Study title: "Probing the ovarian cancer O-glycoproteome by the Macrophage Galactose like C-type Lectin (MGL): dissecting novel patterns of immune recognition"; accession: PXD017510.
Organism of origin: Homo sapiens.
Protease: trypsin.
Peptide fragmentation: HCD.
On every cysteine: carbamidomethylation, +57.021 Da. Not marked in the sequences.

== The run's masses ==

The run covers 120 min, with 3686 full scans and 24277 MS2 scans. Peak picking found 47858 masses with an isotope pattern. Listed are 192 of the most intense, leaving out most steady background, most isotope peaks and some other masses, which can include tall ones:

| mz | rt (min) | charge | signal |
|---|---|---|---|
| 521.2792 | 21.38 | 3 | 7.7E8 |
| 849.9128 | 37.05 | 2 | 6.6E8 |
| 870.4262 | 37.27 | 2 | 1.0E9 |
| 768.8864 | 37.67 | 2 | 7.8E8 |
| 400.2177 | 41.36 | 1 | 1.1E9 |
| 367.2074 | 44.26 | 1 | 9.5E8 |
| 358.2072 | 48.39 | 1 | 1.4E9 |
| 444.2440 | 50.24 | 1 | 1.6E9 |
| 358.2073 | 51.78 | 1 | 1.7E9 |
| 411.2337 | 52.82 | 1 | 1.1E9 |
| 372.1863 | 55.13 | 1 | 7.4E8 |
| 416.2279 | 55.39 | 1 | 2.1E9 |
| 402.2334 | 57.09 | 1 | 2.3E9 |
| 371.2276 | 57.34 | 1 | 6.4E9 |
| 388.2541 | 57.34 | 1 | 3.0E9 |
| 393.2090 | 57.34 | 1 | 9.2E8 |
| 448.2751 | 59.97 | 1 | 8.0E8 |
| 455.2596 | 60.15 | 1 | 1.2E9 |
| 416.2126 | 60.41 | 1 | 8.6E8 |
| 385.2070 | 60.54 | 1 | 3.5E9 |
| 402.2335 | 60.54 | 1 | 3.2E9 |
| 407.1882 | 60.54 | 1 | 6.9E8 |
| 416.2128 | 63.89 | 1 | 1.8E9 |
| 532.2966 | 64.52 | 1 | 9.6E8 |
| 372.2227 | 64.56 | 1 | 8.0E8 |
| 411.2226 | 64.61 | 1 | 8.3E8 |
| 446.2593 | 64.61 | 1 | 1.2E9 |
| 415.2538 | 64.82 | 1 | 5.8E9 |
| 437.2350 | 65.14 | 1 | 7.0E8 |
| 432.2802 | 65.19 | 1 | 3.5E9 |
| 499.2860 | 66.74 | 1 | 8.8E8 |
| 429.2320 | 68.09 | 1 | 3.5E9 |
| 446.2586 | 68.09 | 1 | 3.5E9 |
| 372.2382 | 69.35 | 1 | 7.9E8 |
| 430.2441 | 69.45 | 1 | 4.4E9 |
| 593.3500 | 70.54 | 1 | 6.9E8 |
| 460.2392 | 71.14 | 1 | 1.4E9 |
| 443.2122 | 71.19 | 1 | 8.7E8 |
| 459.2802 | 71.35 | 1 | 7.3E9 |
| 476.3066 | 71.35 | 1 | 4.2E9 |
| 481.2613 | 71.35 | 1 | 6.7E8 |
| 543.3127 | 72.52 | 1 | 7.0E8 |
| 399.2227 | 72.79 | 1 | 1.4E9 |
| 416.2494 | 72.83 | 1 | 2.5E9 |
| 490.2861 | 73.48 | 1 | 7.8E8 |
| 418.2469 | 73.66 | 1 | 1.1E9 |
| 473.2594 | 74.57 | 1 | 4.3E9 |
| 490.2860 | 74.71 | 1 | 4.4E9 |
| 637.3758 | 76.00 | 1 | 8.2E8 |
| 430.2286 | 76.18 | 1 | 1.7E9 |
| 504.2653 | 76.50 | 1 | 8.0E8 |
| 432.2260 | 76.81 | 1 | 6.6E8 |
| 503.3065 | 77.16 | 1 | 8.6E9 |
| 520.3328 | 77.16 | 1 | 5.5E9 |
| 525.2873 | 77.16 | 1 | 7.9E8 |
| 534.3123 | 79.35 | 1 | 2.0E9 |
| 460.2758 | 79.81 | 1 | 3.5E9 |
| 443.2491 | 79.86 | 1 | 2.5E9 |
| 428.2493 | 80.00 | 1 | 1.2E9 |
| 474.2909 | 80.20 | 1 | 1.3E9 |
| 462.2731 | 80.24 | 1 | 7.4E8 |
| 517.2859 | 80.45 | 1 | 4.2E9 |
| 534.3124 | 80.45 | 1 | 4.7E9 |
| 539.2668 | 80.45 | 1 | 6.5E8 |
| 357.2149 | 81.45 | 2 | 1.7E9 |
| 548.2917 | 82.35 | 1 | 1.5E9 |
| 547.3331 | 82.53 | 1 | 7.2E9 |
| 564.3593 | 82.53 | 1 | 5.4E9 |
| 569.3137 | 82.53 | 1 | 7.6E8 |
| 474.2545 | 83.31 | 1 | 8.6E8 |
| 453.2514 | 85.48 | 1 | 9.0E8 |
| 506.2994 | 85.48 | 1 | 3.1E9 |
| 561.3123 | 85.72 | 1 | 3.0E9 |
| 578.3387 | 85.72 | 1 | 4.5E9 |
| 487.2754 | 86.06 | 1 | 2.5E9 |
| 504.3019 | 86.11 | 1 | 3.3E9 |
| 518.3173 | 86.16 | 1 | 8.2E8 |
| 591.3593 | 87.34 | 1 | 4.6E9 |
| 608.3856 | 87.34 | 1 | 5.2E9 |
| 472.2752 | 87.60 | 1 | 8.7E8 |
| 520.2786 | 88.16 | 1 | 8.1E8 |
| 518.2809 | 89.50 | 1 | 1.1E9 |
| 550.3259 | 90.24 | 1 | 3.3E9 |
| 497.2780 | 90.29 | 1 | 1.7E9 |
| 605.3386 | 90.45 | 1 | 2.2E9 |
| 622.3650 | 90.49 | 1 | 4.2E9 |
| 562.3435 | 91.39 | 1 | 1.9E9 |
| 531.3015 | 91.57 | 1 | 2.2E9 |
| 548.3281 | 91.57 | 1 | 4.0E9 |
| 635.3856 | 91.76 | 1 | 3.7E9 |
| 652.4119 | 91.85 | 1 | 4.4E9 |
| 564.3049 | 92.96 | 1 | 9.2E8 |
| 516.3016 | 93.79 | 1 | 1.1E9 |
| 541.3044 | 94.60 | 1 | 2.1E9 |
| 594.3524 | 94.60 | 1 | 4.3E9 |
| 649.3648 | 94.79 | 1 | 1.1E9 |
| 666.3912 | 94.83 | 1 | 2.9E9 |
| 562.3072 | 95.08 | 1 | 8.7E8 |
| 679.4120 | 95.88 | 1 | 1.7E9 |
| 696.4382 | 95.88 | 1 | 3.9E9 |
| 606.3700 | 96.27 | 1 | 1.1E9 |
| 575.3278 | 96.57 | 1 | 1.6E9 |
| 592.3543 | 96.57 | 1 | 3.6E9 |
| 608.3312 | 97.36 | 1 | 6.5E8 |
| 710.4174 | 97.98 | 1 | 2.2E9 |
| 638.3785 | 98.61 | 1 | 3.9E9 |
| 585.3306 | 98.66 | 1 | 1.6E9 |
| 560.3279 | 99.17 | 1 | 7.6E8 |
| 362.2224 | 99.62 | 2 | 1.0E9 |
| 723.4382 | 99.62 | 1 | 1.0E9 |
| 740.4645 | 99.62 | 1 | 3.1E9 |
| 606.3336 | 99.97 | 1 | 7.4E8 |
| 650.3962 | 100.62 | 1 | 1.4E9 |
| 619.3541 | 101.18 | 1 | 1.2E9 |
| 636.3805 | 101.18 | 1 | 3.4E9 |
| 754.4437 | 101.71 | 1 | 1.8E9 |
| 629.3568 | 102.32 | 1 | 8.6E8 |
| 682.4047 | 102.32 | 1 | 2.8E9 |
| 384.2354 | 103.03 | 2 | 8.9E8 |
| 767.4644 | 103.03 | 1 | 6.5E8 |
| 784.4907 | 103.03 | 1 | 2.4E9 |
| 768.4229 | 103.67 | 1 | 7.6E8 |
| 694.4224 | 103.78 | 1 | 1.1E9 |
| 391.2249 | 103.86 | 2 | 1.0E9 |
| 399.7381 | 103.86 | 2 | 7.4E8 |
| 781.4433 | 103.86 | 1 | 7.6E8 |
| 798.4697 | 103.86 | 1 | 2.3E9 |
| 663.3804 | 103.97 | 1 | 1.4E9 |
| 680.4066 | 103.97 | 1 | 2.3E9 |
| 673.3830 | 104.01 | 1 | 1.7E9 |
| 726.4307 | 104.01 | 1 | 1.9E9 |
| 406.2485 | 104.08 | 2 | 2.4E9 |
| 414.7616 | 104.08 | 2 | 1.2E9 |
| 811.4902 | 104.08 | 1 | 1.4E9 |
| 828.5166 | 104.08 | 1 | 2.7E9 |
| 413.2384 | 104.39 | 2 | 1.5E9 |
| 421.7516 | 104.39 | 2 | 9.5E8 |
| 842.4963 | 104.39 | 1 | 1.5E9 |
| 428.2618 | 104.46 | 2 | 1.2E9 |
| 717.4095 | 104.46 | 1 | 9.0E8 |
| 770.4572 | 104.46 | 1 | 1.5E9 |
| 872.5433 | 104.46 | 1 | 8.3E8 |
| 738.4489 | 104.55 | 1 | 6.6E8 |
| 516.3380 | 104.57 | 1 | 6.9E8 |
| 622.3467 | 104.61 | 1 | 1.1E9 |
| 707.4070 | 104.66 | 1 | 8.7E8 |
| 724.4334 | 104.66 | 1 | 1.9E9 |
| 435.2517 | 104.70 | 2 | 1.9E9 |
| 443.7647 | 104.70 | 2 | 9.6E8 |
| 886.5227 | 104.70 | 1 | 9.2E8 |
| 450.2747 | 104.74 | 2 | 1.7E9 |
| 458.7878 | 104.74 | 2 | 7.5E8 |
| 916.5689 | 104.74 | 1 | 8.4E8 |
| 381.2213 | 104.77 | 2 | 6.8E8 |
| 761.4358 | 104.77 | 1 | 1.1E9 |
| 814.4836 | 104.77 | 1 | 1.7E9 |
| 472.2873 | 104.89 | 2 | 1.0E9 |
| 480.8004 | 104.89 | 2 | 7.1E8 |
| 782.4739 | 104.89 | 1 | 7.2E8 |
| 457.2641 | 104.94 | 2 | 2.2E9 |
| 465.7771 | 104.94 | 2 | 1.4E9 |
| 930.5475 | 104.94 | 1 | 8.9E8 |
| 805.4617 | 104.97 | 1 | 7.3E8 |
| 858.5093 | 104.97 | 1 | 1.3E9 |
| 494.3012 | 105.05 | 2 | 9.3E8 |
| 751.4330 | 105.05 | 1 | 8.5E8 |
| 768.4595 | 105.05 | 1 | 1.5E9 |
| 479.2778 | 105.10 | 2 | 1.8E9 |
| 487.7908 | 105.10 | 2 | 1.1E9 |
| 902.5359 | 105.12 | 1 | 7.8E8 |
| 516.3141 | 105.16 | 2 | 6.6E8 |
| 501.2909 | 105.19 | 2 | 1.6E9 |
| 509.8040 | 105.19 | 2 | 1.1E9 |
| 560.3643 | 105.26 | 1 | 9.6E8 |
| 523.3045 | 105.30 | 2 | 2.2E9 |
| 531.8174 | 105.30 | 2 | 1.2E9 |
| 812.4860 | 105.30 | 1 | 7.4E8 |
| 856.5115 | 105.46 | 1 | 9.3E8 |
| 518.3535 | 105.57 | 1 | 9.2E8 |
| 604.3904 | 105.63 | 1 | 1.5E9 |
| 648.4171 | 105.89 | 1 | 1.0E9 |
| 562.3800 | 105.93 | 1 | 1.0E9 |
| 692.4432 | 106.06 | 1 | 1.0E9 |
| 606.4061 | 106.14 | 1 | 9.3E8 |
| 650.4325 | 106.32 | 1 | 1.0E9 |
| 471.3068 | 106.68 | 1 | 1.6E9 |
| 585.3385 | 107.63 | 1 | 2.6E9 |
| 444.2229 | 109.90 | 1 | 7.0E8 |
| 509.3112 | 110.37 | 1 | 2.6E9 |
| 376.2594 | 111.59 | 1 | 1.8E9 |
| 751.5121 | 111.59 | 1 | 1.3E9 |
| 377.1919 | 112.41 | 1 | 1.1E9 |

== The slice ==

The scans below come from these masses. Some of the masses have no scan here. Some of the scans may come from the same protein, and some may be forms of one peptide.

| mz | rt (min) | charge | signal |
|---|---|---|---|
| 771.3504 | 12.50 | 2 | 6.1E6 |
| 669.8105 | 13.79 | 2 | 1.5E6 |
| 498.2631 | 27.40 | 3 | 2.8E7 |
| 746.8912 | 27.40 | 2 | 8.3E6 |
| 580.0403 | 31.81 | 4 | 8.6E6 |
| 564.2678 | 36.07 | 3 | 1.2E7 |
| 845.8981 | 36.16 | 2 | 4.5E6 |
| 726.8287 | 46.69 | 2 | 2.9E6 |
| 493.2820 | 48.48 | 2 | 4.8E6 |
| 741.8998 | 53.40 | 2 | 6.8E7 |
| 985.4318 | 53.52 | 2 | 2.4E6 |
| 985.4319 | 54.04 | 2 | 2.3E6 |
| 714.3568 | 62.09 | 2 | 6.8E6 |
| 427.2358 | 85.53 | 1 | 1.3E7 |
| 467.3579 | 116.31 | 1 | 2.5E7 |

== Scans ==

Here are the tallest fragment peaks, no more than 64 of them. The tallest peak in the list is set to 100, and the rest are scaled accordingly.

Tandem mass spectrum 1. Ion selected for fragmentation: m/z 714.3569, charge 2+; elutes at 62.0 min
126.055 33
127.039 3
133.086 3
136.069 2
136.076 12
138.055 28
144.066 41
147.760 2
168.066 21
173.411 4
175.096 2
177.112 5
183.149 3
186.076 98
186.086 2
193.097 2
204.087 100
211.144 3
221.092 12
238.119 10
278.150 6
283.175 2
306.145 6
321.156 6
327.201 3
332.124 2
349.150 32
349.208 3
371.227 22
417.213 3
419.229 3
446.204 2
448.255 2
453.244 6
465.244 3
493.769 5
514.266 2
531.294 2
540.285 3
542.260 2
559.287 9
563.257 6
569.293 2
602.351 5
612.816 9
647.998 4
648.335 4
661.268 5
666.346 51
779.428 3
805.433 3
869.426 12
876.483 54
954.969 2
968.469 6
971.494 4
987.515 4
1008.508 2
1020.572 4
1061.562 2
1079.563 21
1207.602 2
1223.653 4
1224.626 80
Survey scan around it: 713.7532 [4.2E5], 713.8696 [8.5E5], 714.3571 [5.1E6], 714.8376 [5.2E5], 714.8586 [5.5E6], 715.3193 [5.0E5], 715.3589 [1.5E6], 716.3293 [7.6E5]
Peptide: YGQPLPGYTTK + O-linked sugar of composition HexNAc1 (+203.079 Da) (site open)
Probability correct: 0.90
Protein: Insulin-like growth factor-binding protein 3 (IGFBP3, P17936)
Fragment ions: 349.21 y3; 569.29 y5; 666.35 y6; 779.43 y7; 876.48 y8; 1061.56 y10; 221.09 b2; 349.15 b3; 446.20 b4; 559.29 b5; 648.34 y6-H2O; 987.52 y9-NH3; 493.77 y9-H2O++; 332.12 b3-NH3; 542.26 b5-NH3; 193.10 a2; 321.16 a3; 531.29 a5; 138.06 HexNAc fragment oxonium; 144.07 HexNAc fragment oxonium; 168.07 HexNAc-2H2O oxonium; 186.08 HexNAc-H2O oxonium; 204.09 HexNAc oxonium; 612.82 Y0++; 1224.63 Y0; 183.15 PL-CO internal; 186.09 GQ internal; 211.14 PL internal; 136.08 imm(Y)

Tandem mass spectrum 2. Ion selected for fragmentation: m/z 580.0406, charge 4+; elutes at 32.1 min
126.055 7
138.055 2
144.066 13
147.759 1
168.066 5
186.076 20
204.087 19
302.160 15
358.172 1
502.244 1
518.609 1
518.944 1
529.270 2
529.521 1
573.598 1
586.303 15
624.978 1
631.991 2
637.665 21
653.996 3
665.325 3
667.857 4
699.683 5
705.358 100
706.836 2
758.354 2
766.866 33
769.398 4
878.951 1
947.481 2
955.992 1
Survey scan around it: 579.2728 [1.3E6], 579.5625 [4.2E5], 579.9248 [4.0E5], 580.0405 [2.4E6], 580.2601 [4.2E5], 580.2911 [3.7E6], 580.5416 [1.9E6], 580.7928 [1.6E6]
Peptide: no confident match

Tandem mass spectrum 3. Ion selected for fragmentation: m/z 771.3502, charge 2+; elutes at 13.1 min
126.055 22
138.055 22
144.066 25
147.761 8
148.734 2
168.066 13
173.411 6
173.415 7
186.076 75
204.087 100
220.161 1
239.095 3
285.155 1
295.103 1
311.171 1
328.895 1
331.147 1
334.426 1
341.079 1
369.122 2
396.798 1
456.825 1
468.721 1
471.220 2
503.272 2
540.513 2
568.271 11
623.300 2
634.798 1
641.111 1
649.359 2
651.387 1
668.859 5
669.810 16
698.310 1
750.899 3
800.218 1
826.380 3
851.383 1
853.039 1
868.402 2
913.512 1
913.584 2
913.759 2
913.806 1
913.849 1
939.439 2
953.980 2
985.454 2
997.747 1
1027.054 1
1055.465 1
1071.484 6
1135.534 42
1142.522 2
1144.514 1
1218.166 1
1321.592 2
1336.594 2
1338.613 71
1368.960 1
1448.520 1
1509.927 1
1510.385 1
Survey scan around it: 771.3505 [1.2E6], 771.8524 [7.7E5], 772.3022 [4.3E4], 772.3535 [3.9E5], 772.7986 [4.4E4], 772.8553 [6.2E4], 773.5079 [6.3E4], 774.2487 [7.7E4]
Peptide: unidentified

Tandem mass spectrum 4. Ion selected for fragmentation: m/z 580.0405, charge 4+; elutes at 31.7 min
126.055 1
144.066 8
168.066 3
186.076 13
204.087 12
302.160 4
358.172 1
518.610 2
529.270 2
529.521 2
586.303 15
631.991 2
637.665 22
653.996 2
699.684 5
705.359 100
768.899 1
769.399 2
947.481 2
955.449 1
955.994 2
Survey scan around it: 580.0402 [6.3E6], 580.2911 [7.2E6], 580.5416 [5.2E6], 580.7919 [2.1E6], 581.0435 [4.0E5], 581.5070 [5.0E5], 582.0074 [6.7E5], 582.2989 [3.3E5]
Peptide: not identified

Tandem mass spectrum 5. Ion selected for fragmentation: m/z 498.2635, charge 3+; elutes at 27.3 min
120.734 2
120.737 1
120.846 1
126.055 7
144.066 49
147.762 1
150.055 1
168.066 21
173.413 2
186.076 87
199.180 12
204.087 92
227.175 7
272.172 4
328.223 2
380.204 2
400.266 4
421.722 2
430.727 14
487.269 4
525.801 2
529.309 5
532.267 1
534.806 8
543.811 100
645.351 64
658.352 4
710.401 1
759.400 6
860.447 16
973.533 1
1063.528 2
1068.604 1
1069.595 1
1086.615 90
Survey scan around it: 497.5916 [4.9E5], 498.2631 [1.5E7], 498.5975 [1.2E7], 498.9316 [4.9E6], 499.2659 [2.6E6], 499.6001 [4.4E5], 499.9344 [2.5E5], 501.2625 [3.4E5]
Peptide: no confident match

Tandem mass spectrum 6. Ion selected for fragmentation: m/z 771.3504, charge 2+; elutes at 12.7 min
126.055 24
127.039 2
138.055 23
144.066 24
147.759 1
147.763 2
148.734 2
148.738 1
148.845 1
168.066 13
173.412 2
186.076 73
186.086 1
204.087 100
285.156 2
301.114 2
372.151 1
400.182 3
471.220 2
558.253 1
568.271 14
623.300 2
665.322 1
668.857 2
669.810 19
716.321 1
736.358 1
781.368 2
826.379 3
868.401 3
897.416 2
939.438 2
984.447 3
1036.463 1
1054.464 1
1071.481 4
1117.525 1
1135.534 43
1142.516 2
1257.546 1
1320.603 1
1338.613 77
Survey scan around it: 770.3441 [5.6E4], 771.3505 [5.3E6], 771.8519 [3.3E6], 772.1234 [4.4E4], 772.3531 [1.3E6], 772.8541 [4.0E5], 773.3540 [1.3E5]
Peptide: VGQDASSAGSTR plus O-linked sugar of composition HexNAc2 (+406.159 Da), site not determined
Probability correct: 0.90
Protein: Ephrin-B2 (EFNB2, P52799)
Fragment ions: 665.32 y7; 736.36 y8; 1036.46 y11; 285.16 b3; 400.18 b4; 471.22 b5; 558.25 b6; 716.32 b8; 138.06 HexNAc fragment oxonium; 144.07 HexNAc fragment oxonium; 168.07 HexNAc-2H2O oxonium; 186.08 HexNAc-H2O oxonium; 204.09 HexNAc oxonium; 568.27 Y0++; 669.81 Y1++; 1135.53 Y0; 1338.61 Y1; 186.09 GQ internal; 301.11 GQD internal; 372.15 GQDA internal

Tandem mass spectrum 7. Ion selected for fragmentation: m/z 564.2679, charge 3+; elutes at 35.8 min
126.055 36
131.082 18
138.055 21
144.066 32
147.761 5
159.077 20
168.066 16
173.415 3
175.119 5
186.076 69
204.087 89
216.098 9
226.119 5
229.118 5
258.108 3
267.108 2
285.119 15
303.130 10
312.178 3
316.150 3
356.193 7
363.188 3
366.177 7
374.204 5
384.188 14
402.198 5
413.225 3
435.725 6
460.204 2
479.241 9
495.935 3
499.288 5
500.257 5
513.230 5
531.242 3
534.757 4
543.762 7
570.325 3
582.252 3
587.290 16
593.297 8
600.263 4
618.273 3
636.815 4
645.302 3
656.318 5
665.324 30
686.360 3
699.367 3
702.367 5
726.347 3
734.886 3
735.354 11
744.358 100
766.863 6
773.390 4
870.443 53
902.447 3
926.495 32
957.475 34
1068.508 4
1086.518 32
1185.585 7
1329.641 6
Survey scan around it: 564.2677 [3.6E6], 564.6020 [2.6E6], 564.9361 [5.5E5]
Peptide: SAGSVESPSVSSTHR + O-linked sugar of composition HexNAc1 (+203.079 Da) (site open)
Probability correct: 0.90
Protein: Insulin-like growth factor-binding protein 3 (IGFBP3, P17936)
Fragment ions: 175.12 y1; 312.18 y2; 413.23 y3; 500.26 y4; 587.29 y5; 686.36 y6; 773.39 y7; 870.44 y8; 435.73 y8++; 957.48 y9; 479.24 y9++; 1086.52 y10; 543.76 y10++; 1185.59 y11; 593.30 y11++; 636.82 y12++; 1329.64 y13; 665.32 y13++; 159.08 b2; 216.10 b3; 303.13 b4; 402.20 b5; 531.24 b6; 618.27 b7; 1068.51 y10-H2O; 534.76 y10-H2O++; 656.32 y13-H2O++; 285.12 b4-H2O; 384.19 b5-H2O; 513.23 b6-H2O; 600.26 b7-H2O; 131.08 a2; 374.20 a5; 138.06 HexNAc fragment oxonium; 144.07 HexNAc fragment oxonium; 168.07 HexNAc-2H2O oxonium; 186.08 HexNAc-H2O oxonium; 204.09 HexNAc oxonium; 744.36 Y0++; 229.12 VE internal; 316.15 SVE internal

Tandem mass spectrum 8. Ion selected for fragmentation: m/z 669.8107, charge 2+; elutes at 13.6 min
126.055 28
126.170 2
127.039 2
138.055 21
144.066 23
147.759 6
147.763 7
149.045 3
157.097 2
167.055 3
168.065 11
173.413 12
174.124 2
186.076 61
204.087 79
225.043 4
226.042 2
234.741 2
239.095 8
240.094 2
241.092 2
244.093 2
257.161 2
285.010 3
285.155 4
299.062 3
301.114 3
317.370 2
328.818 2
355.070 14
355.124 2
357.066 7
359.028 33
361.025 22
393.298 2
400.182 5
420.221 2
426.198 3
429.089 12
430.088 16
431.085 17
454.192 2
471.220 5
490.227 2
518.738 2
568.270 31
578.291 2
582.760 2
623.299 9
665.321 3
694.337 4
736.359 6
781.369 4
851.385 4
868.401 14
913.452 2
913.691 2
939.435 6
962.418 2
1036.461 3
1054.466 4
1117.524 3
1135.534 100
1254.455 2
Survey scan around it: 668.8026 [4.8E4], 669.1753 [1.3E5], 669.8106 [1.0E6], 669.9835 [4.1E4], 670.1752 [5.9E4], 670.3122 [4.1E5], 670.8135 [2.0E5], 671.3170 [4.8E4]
Peptide: VGQDASSAGSTR, carrying O-linked sugar of composition HexNAc1 (+203.079 Da) at an undetermined site
Probability correct: 0.90
Protein: Ephrin-B2 (EFNB2, P52799)
Fragment ions: 420.22 y4; 578.29 y6; 665.32 y7; 736.36 y8; 851.39 y9; 426.20 y9++; 490.23 y10++; 1036.46 y11; 518.74 y11++; 157.10 b2; 285.16 b3; 400.18 b4; 471.22 b5; 962.42 y10-NH3; 454.19 b5-NH3; 257.16 a3; 138.06 HexNAc fragment oxonium; 144.07 HexNAc fragment oxonium; 168.07 HexNAc-2H2O oxonium; 186.08 HexNAc-H2O oxonium; 204.09 HexNAc oxonium; 568.27 Y0++; 1135.53 Y0; 244.09 QD internal; 301.11 GQD internal

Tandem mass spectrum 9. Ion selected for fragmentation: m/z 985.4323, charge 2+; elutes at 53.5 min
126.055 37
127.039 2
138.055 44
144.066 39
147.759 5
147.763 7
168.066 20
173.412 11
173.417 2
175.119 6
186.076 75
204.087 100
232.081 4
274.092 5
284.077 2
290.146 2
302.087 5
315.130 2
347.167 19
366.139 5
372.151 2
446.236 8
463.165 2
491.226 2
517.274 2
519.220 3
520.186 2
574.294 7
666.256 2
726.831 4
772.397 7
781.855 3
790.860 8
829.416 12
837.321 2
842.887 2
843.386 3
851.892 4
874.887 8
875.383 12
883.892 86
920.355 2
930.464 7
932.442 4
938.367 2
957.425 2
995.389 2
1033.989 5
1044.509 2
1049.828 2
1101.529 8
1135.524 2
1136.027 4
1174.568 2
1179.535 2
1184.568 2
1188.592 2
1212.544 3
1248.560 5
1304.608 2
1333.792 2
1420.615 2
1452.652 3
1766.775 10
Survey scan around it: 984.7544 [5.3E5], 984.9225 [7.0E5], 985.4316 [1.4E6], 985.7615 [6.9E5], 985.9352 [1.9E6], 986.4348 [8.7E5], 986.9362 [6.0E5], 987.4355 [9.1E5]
Peptide: GEQGFM[Oxidation]GN[HexNAc]TGPTGAVGDR
Probability correct: 0.25
Also possible: GEQGFM[Oxidation]GNTGPT[HexNAc]GAVGDR (0.10); GEQGFM[Oxidation]GNT[HexNAc]GPTGAVGDR (0.10); none of these (0.55)
Protein: Collagen alpha-2(IV) chain (COL4A2, P08572), if the peptide is right
Fragment ions (first sequence): 175.12 y1; 290.15 y2; 347.17 y3; 446.24 y4; 517.27 y5; 574.29 y6; 772.40 y8; 829.42 y9; 930.46 y10; 1304.61 y12; 315.13 b3; 372.15 b4; 519.22 b5; 666.26 b6; 790.86 y14-H2O++; 1766.78 y16-NH3; 883.89 y16-NH3++; 491.23 a5

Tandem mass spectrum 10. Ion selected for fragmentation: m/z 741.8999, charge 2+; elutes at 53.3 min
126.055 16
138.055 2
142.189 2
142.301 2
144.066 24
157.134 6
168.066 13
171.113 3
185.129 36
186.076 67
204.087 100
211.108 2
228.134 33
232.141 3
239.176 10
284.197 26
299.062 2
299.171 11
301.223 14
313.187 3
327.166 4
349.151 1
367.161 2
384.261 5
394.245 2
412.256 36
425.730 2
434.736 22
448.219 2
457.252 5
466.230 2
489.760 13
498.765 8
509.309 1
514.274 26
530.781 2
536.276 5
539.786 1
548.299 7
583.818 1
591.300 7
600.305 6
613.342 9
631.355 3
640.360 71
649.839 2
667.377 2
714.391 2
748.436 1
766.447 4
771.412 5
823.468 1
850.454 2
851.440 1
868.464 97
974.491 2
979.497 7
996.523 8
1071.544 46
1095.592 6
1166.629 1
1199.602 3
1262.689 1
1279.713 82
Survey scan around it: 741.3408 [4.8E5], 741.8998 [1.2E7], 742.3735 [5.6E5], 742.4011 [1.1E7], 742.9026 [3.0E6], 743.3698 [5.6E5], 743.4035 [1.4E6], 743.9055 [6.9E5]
Peptide: none found

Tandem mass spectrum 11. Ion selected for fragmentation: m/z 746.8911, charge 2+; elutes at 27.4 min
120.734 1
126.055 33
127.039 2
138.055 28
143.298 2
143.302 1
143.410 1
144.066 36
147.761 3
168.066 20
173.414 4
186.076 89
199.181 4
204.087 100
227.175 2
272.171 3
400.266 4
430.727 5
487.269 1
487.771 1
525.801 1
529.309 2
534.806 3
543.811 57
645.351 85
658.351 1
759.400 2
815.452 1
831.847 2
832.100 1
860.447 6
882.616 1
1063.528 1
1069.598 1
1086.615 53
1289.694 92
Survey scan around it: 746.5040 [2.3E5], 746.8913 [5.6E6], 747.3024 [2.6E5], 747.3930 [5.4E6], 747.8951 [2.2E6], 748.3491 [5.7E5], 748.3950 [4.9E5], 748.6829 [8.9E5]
Peptide: LLTTEEKPR plus O-linked sugar of composition HexNAc2 (+406.159 Da), site not determined
Probability correct: 0.90
Protein: Proline-rich acidic protein 1 (PRAP1, Q96NZ9)
Fragment ions: 272.17 y2; 400.27 y3; 529.31 y4; 658.35 y5; 759.40 y6; 860.45 y7; 430.73 y7++; 487.27 y8++; 227.18 b2; 815.45 b7; 199.18 a2; 138.06 HexNAc fragment oxonium; 144.07 HexNAc fragment oxonium; 168.07 HexNAc-2H2O oxonium; 186.08 HexNAc-H2O oxonium; 204.09 HexNAc oxonium; 543.81 Y0++; 645.35 Y1++; 1086.62 Y0; 1289.69 Y1; 487.77 y8++ isotope

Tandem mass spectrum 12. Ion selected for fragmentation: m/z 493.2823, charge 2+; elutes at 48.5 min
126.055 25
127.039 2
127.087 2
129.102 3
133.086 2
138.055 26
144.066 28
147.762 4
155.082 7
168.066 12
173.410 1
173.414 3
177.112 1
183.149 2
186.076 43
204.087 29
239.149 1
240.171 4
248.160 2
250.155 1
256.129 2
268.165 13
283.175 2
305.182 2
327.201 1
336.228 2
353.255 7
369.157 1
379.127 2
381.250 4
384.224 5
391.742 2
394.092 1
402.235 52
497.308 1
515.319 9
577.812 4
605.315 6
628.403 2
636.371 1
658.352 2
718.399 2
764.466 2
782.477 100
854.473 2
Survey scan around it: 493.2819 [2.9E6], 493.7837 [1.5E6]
Peptide: unassigned

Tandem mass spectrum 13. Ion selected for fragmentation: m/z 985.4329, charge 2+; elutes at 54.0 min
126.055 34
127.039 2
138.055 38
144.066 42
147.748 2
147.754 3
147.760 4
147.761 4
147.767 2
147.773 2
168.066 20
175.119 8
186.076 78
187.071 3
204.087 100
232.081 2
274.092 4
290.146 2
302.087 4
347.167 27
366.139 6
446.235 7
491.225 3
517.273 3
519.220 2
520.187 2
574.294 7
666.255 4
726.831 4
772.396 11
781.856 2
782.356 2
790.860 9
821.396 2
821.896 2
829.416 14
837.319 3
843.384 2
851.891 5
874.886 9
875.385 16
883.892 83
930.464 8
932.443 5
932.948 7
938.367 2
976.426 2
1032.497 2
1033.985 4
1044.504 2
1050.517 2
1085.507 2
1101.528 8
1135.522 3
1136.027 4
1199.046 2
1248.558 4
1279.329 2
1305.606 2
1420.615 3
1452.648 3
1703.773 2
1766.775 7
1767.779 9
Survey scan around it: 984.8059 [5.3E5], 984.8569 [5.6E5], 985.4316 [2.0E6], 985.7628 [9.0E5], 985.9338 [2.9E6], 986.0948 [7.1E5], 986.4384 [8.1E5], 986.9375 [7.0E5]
Peptide: no reliable match

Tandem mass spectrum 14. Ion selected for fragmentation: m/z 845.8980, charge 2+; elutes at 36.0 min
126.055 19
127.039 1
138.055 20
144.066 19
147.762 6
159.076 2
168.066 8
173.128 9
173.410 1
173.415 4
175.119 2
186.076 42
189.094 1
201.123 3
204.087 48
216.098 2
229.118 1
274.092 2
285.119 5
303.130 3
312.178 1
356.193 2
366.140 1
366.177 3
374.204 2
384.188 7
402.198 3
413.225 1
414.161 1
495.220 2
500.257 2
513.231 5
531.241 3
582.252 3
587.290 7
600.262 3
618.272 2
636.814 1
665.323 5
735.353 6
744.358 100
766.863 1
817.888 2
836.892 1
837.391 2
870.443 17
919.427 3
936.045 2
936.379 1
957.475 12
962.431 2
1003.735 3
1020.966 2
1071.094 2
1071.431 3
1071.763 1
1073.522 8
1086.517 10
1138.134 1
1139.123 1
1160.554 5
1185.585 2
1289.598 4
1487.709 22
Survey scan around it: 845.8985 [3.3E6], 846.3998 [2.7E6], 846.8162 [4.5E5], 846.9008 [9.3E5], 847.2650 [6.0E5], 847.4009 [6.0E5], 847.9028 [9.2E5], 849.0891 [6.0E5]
Peptide: SAGSVESPS[HexNAc]VSSTHR
Probability correct: 0.85
Also possible: none of these (0.15)
Protein: Insulin-like growth factor-binding protein 3 (IGFBP3, P17936)
Fragment ions: 175.12 y1; 312.18 y2; 413.23 y3; 500.26 y4; 587.29 y5; 1073.52 y8; 1160.55 y9; 1289.60 y10; 766.86 y13++; 159.08 b2; 216.10 b3; 303.13 b4; 402.20 b5; 531.24 b6; 618.27 b7; 285.12 b4-H2O; 384.19 b5-H2O; 513.23 b6-H2O; 600.26 b7-H2O; 374.20 a5; 836.89 precursor-H2O++; 837.39 precursor-NH3++

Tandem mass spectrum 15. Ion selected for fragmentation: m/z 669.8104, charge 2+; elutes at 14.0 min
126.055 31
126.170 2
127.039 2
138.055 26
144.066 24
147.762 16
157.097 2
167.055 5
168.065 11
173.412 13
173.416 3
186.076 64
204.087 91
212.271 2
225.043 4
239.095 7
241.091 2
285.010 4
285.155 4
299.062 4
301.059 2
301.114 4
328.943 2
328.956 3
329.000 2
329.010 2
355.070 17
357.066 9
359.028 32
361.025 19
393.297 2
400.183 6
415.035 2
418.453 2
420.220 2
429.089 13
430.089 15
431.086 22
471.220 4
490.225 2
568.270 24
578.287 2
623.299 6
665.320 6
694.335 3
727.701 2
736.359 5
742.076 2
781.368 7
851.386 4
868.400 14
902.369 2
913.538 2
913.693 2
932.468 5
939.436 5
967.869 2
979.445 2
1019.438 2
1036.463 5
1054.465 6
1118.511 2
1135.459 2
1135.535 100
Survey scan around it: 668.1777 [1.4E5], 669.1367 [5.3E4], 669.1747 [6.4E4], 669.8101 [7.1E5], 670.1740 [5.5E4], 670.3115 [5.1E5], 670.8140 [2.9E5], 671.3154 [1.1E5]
Peptide: VGQDASSAGSTR and O-linked sugar of composition HexNAc1 (+203.079 Da), position not fixed by the fragments
Probability correct: 0.90
Protein: Ephrin-B2 (EFNB2, P52799)
Fragment ions: 420.22 y4; 578.29 y6; 665.32 y7; 736.36 y8; 851.39 y9; 979.45 y10; 490.23 y10++; 1036.46 y11; 157.10 b2; 285.16 b3; 400.18 b4; 471.22 b5; 1019.44 y11-NH3; 138.06 HexNAc fragment oxonium; 144.07 HexNAc fragment oxonium; 168.07 HexNAc-2H2O oxonium; 186.08 HexNAc-H2O oxonium; 204.09 HexNAc oxonium; 568.27 Y0++; 1135.54 Y0; 301.11 GQD internal

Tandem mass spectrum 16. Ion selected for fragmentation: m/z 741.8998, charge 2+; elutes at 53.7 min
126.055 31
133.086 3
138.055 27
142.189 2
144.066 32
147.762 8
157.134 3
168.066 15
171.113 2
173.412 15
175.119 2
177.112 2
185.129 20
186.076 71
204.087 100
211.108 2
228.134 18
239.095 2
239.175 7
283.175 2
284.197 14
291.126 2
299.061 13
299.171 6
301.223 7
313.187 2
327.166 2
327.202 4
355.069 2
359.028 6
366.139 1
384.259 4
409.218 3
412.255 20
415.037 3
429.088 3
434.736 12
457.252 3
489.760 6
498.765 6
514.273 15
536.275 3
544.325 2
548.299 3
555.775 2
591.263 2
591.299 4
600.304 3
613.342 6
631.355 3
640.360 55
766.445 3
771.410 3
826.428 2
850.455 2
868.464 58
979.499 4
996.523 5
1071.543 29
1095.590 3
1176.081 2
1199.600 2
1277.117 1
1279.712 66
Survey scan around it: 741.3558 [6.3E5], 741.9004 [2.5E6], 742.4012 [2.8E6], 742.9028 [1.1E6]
Peptide: not identified

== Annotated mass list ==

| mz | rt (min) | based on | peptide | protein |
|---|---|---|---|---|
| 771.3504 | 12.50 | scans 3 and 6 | VGQDASSAGSTR, carrying O-linked sugar of composition HexNAc2 (+406.159 Da) at an undetermined site | EFNB2 |
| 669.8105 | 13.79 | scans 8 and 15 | VGQDASSAGSTR, carrying O-linked sugar of composition HexNAc1 (+203.079 Da) at an undetermined site | EFNB2 |
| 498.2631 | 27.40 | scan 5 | no label | - |
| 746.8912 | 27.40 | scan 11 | LLTTEEKPR + O-linked sugar of composition HexNAc2 (+406.159 Da) (site open) | PRAP1 |
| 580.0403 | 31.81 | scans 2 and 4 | no label | - |
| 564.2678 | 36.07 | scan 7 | SAGSVESPSVSSTHR with O-linked sugar of composition HexNAc1 (+203.079 Da) (unlocalised) | IGFBP3 |
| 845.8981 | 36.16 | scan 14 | SAGSVESPS[HexNAc]VSSTHR | IGFBP3 |
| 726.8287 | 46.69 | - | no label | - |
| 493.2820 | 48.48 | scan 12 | no label | - |
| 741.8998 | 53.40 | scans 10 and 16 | no label | - |
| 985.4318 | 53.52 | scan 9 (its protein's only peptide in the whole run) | GEQGFM[Oxidation]GN[HexNAc]TGPTGAVGDR (only a guess) | COL4A2, if the peptide is right (rests on one peptide) |
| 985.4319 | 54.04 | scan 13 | no label | - |
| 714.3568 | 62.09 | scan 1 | YGQPLPGYTTK with O-linked sugar of composition HexNAc1 (+203.079 Da); the site is not settled | IGFBP3 |
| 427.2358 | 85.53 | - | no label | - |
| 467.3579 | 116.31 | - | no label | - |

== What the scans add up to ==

- Scans 1, 7 and 14: 2 peptides of Insulin-like growth factor-binding protein 3 (IGFBP3, P17936). These scans cover residues 145-159 and 268-278 of its 291 residues.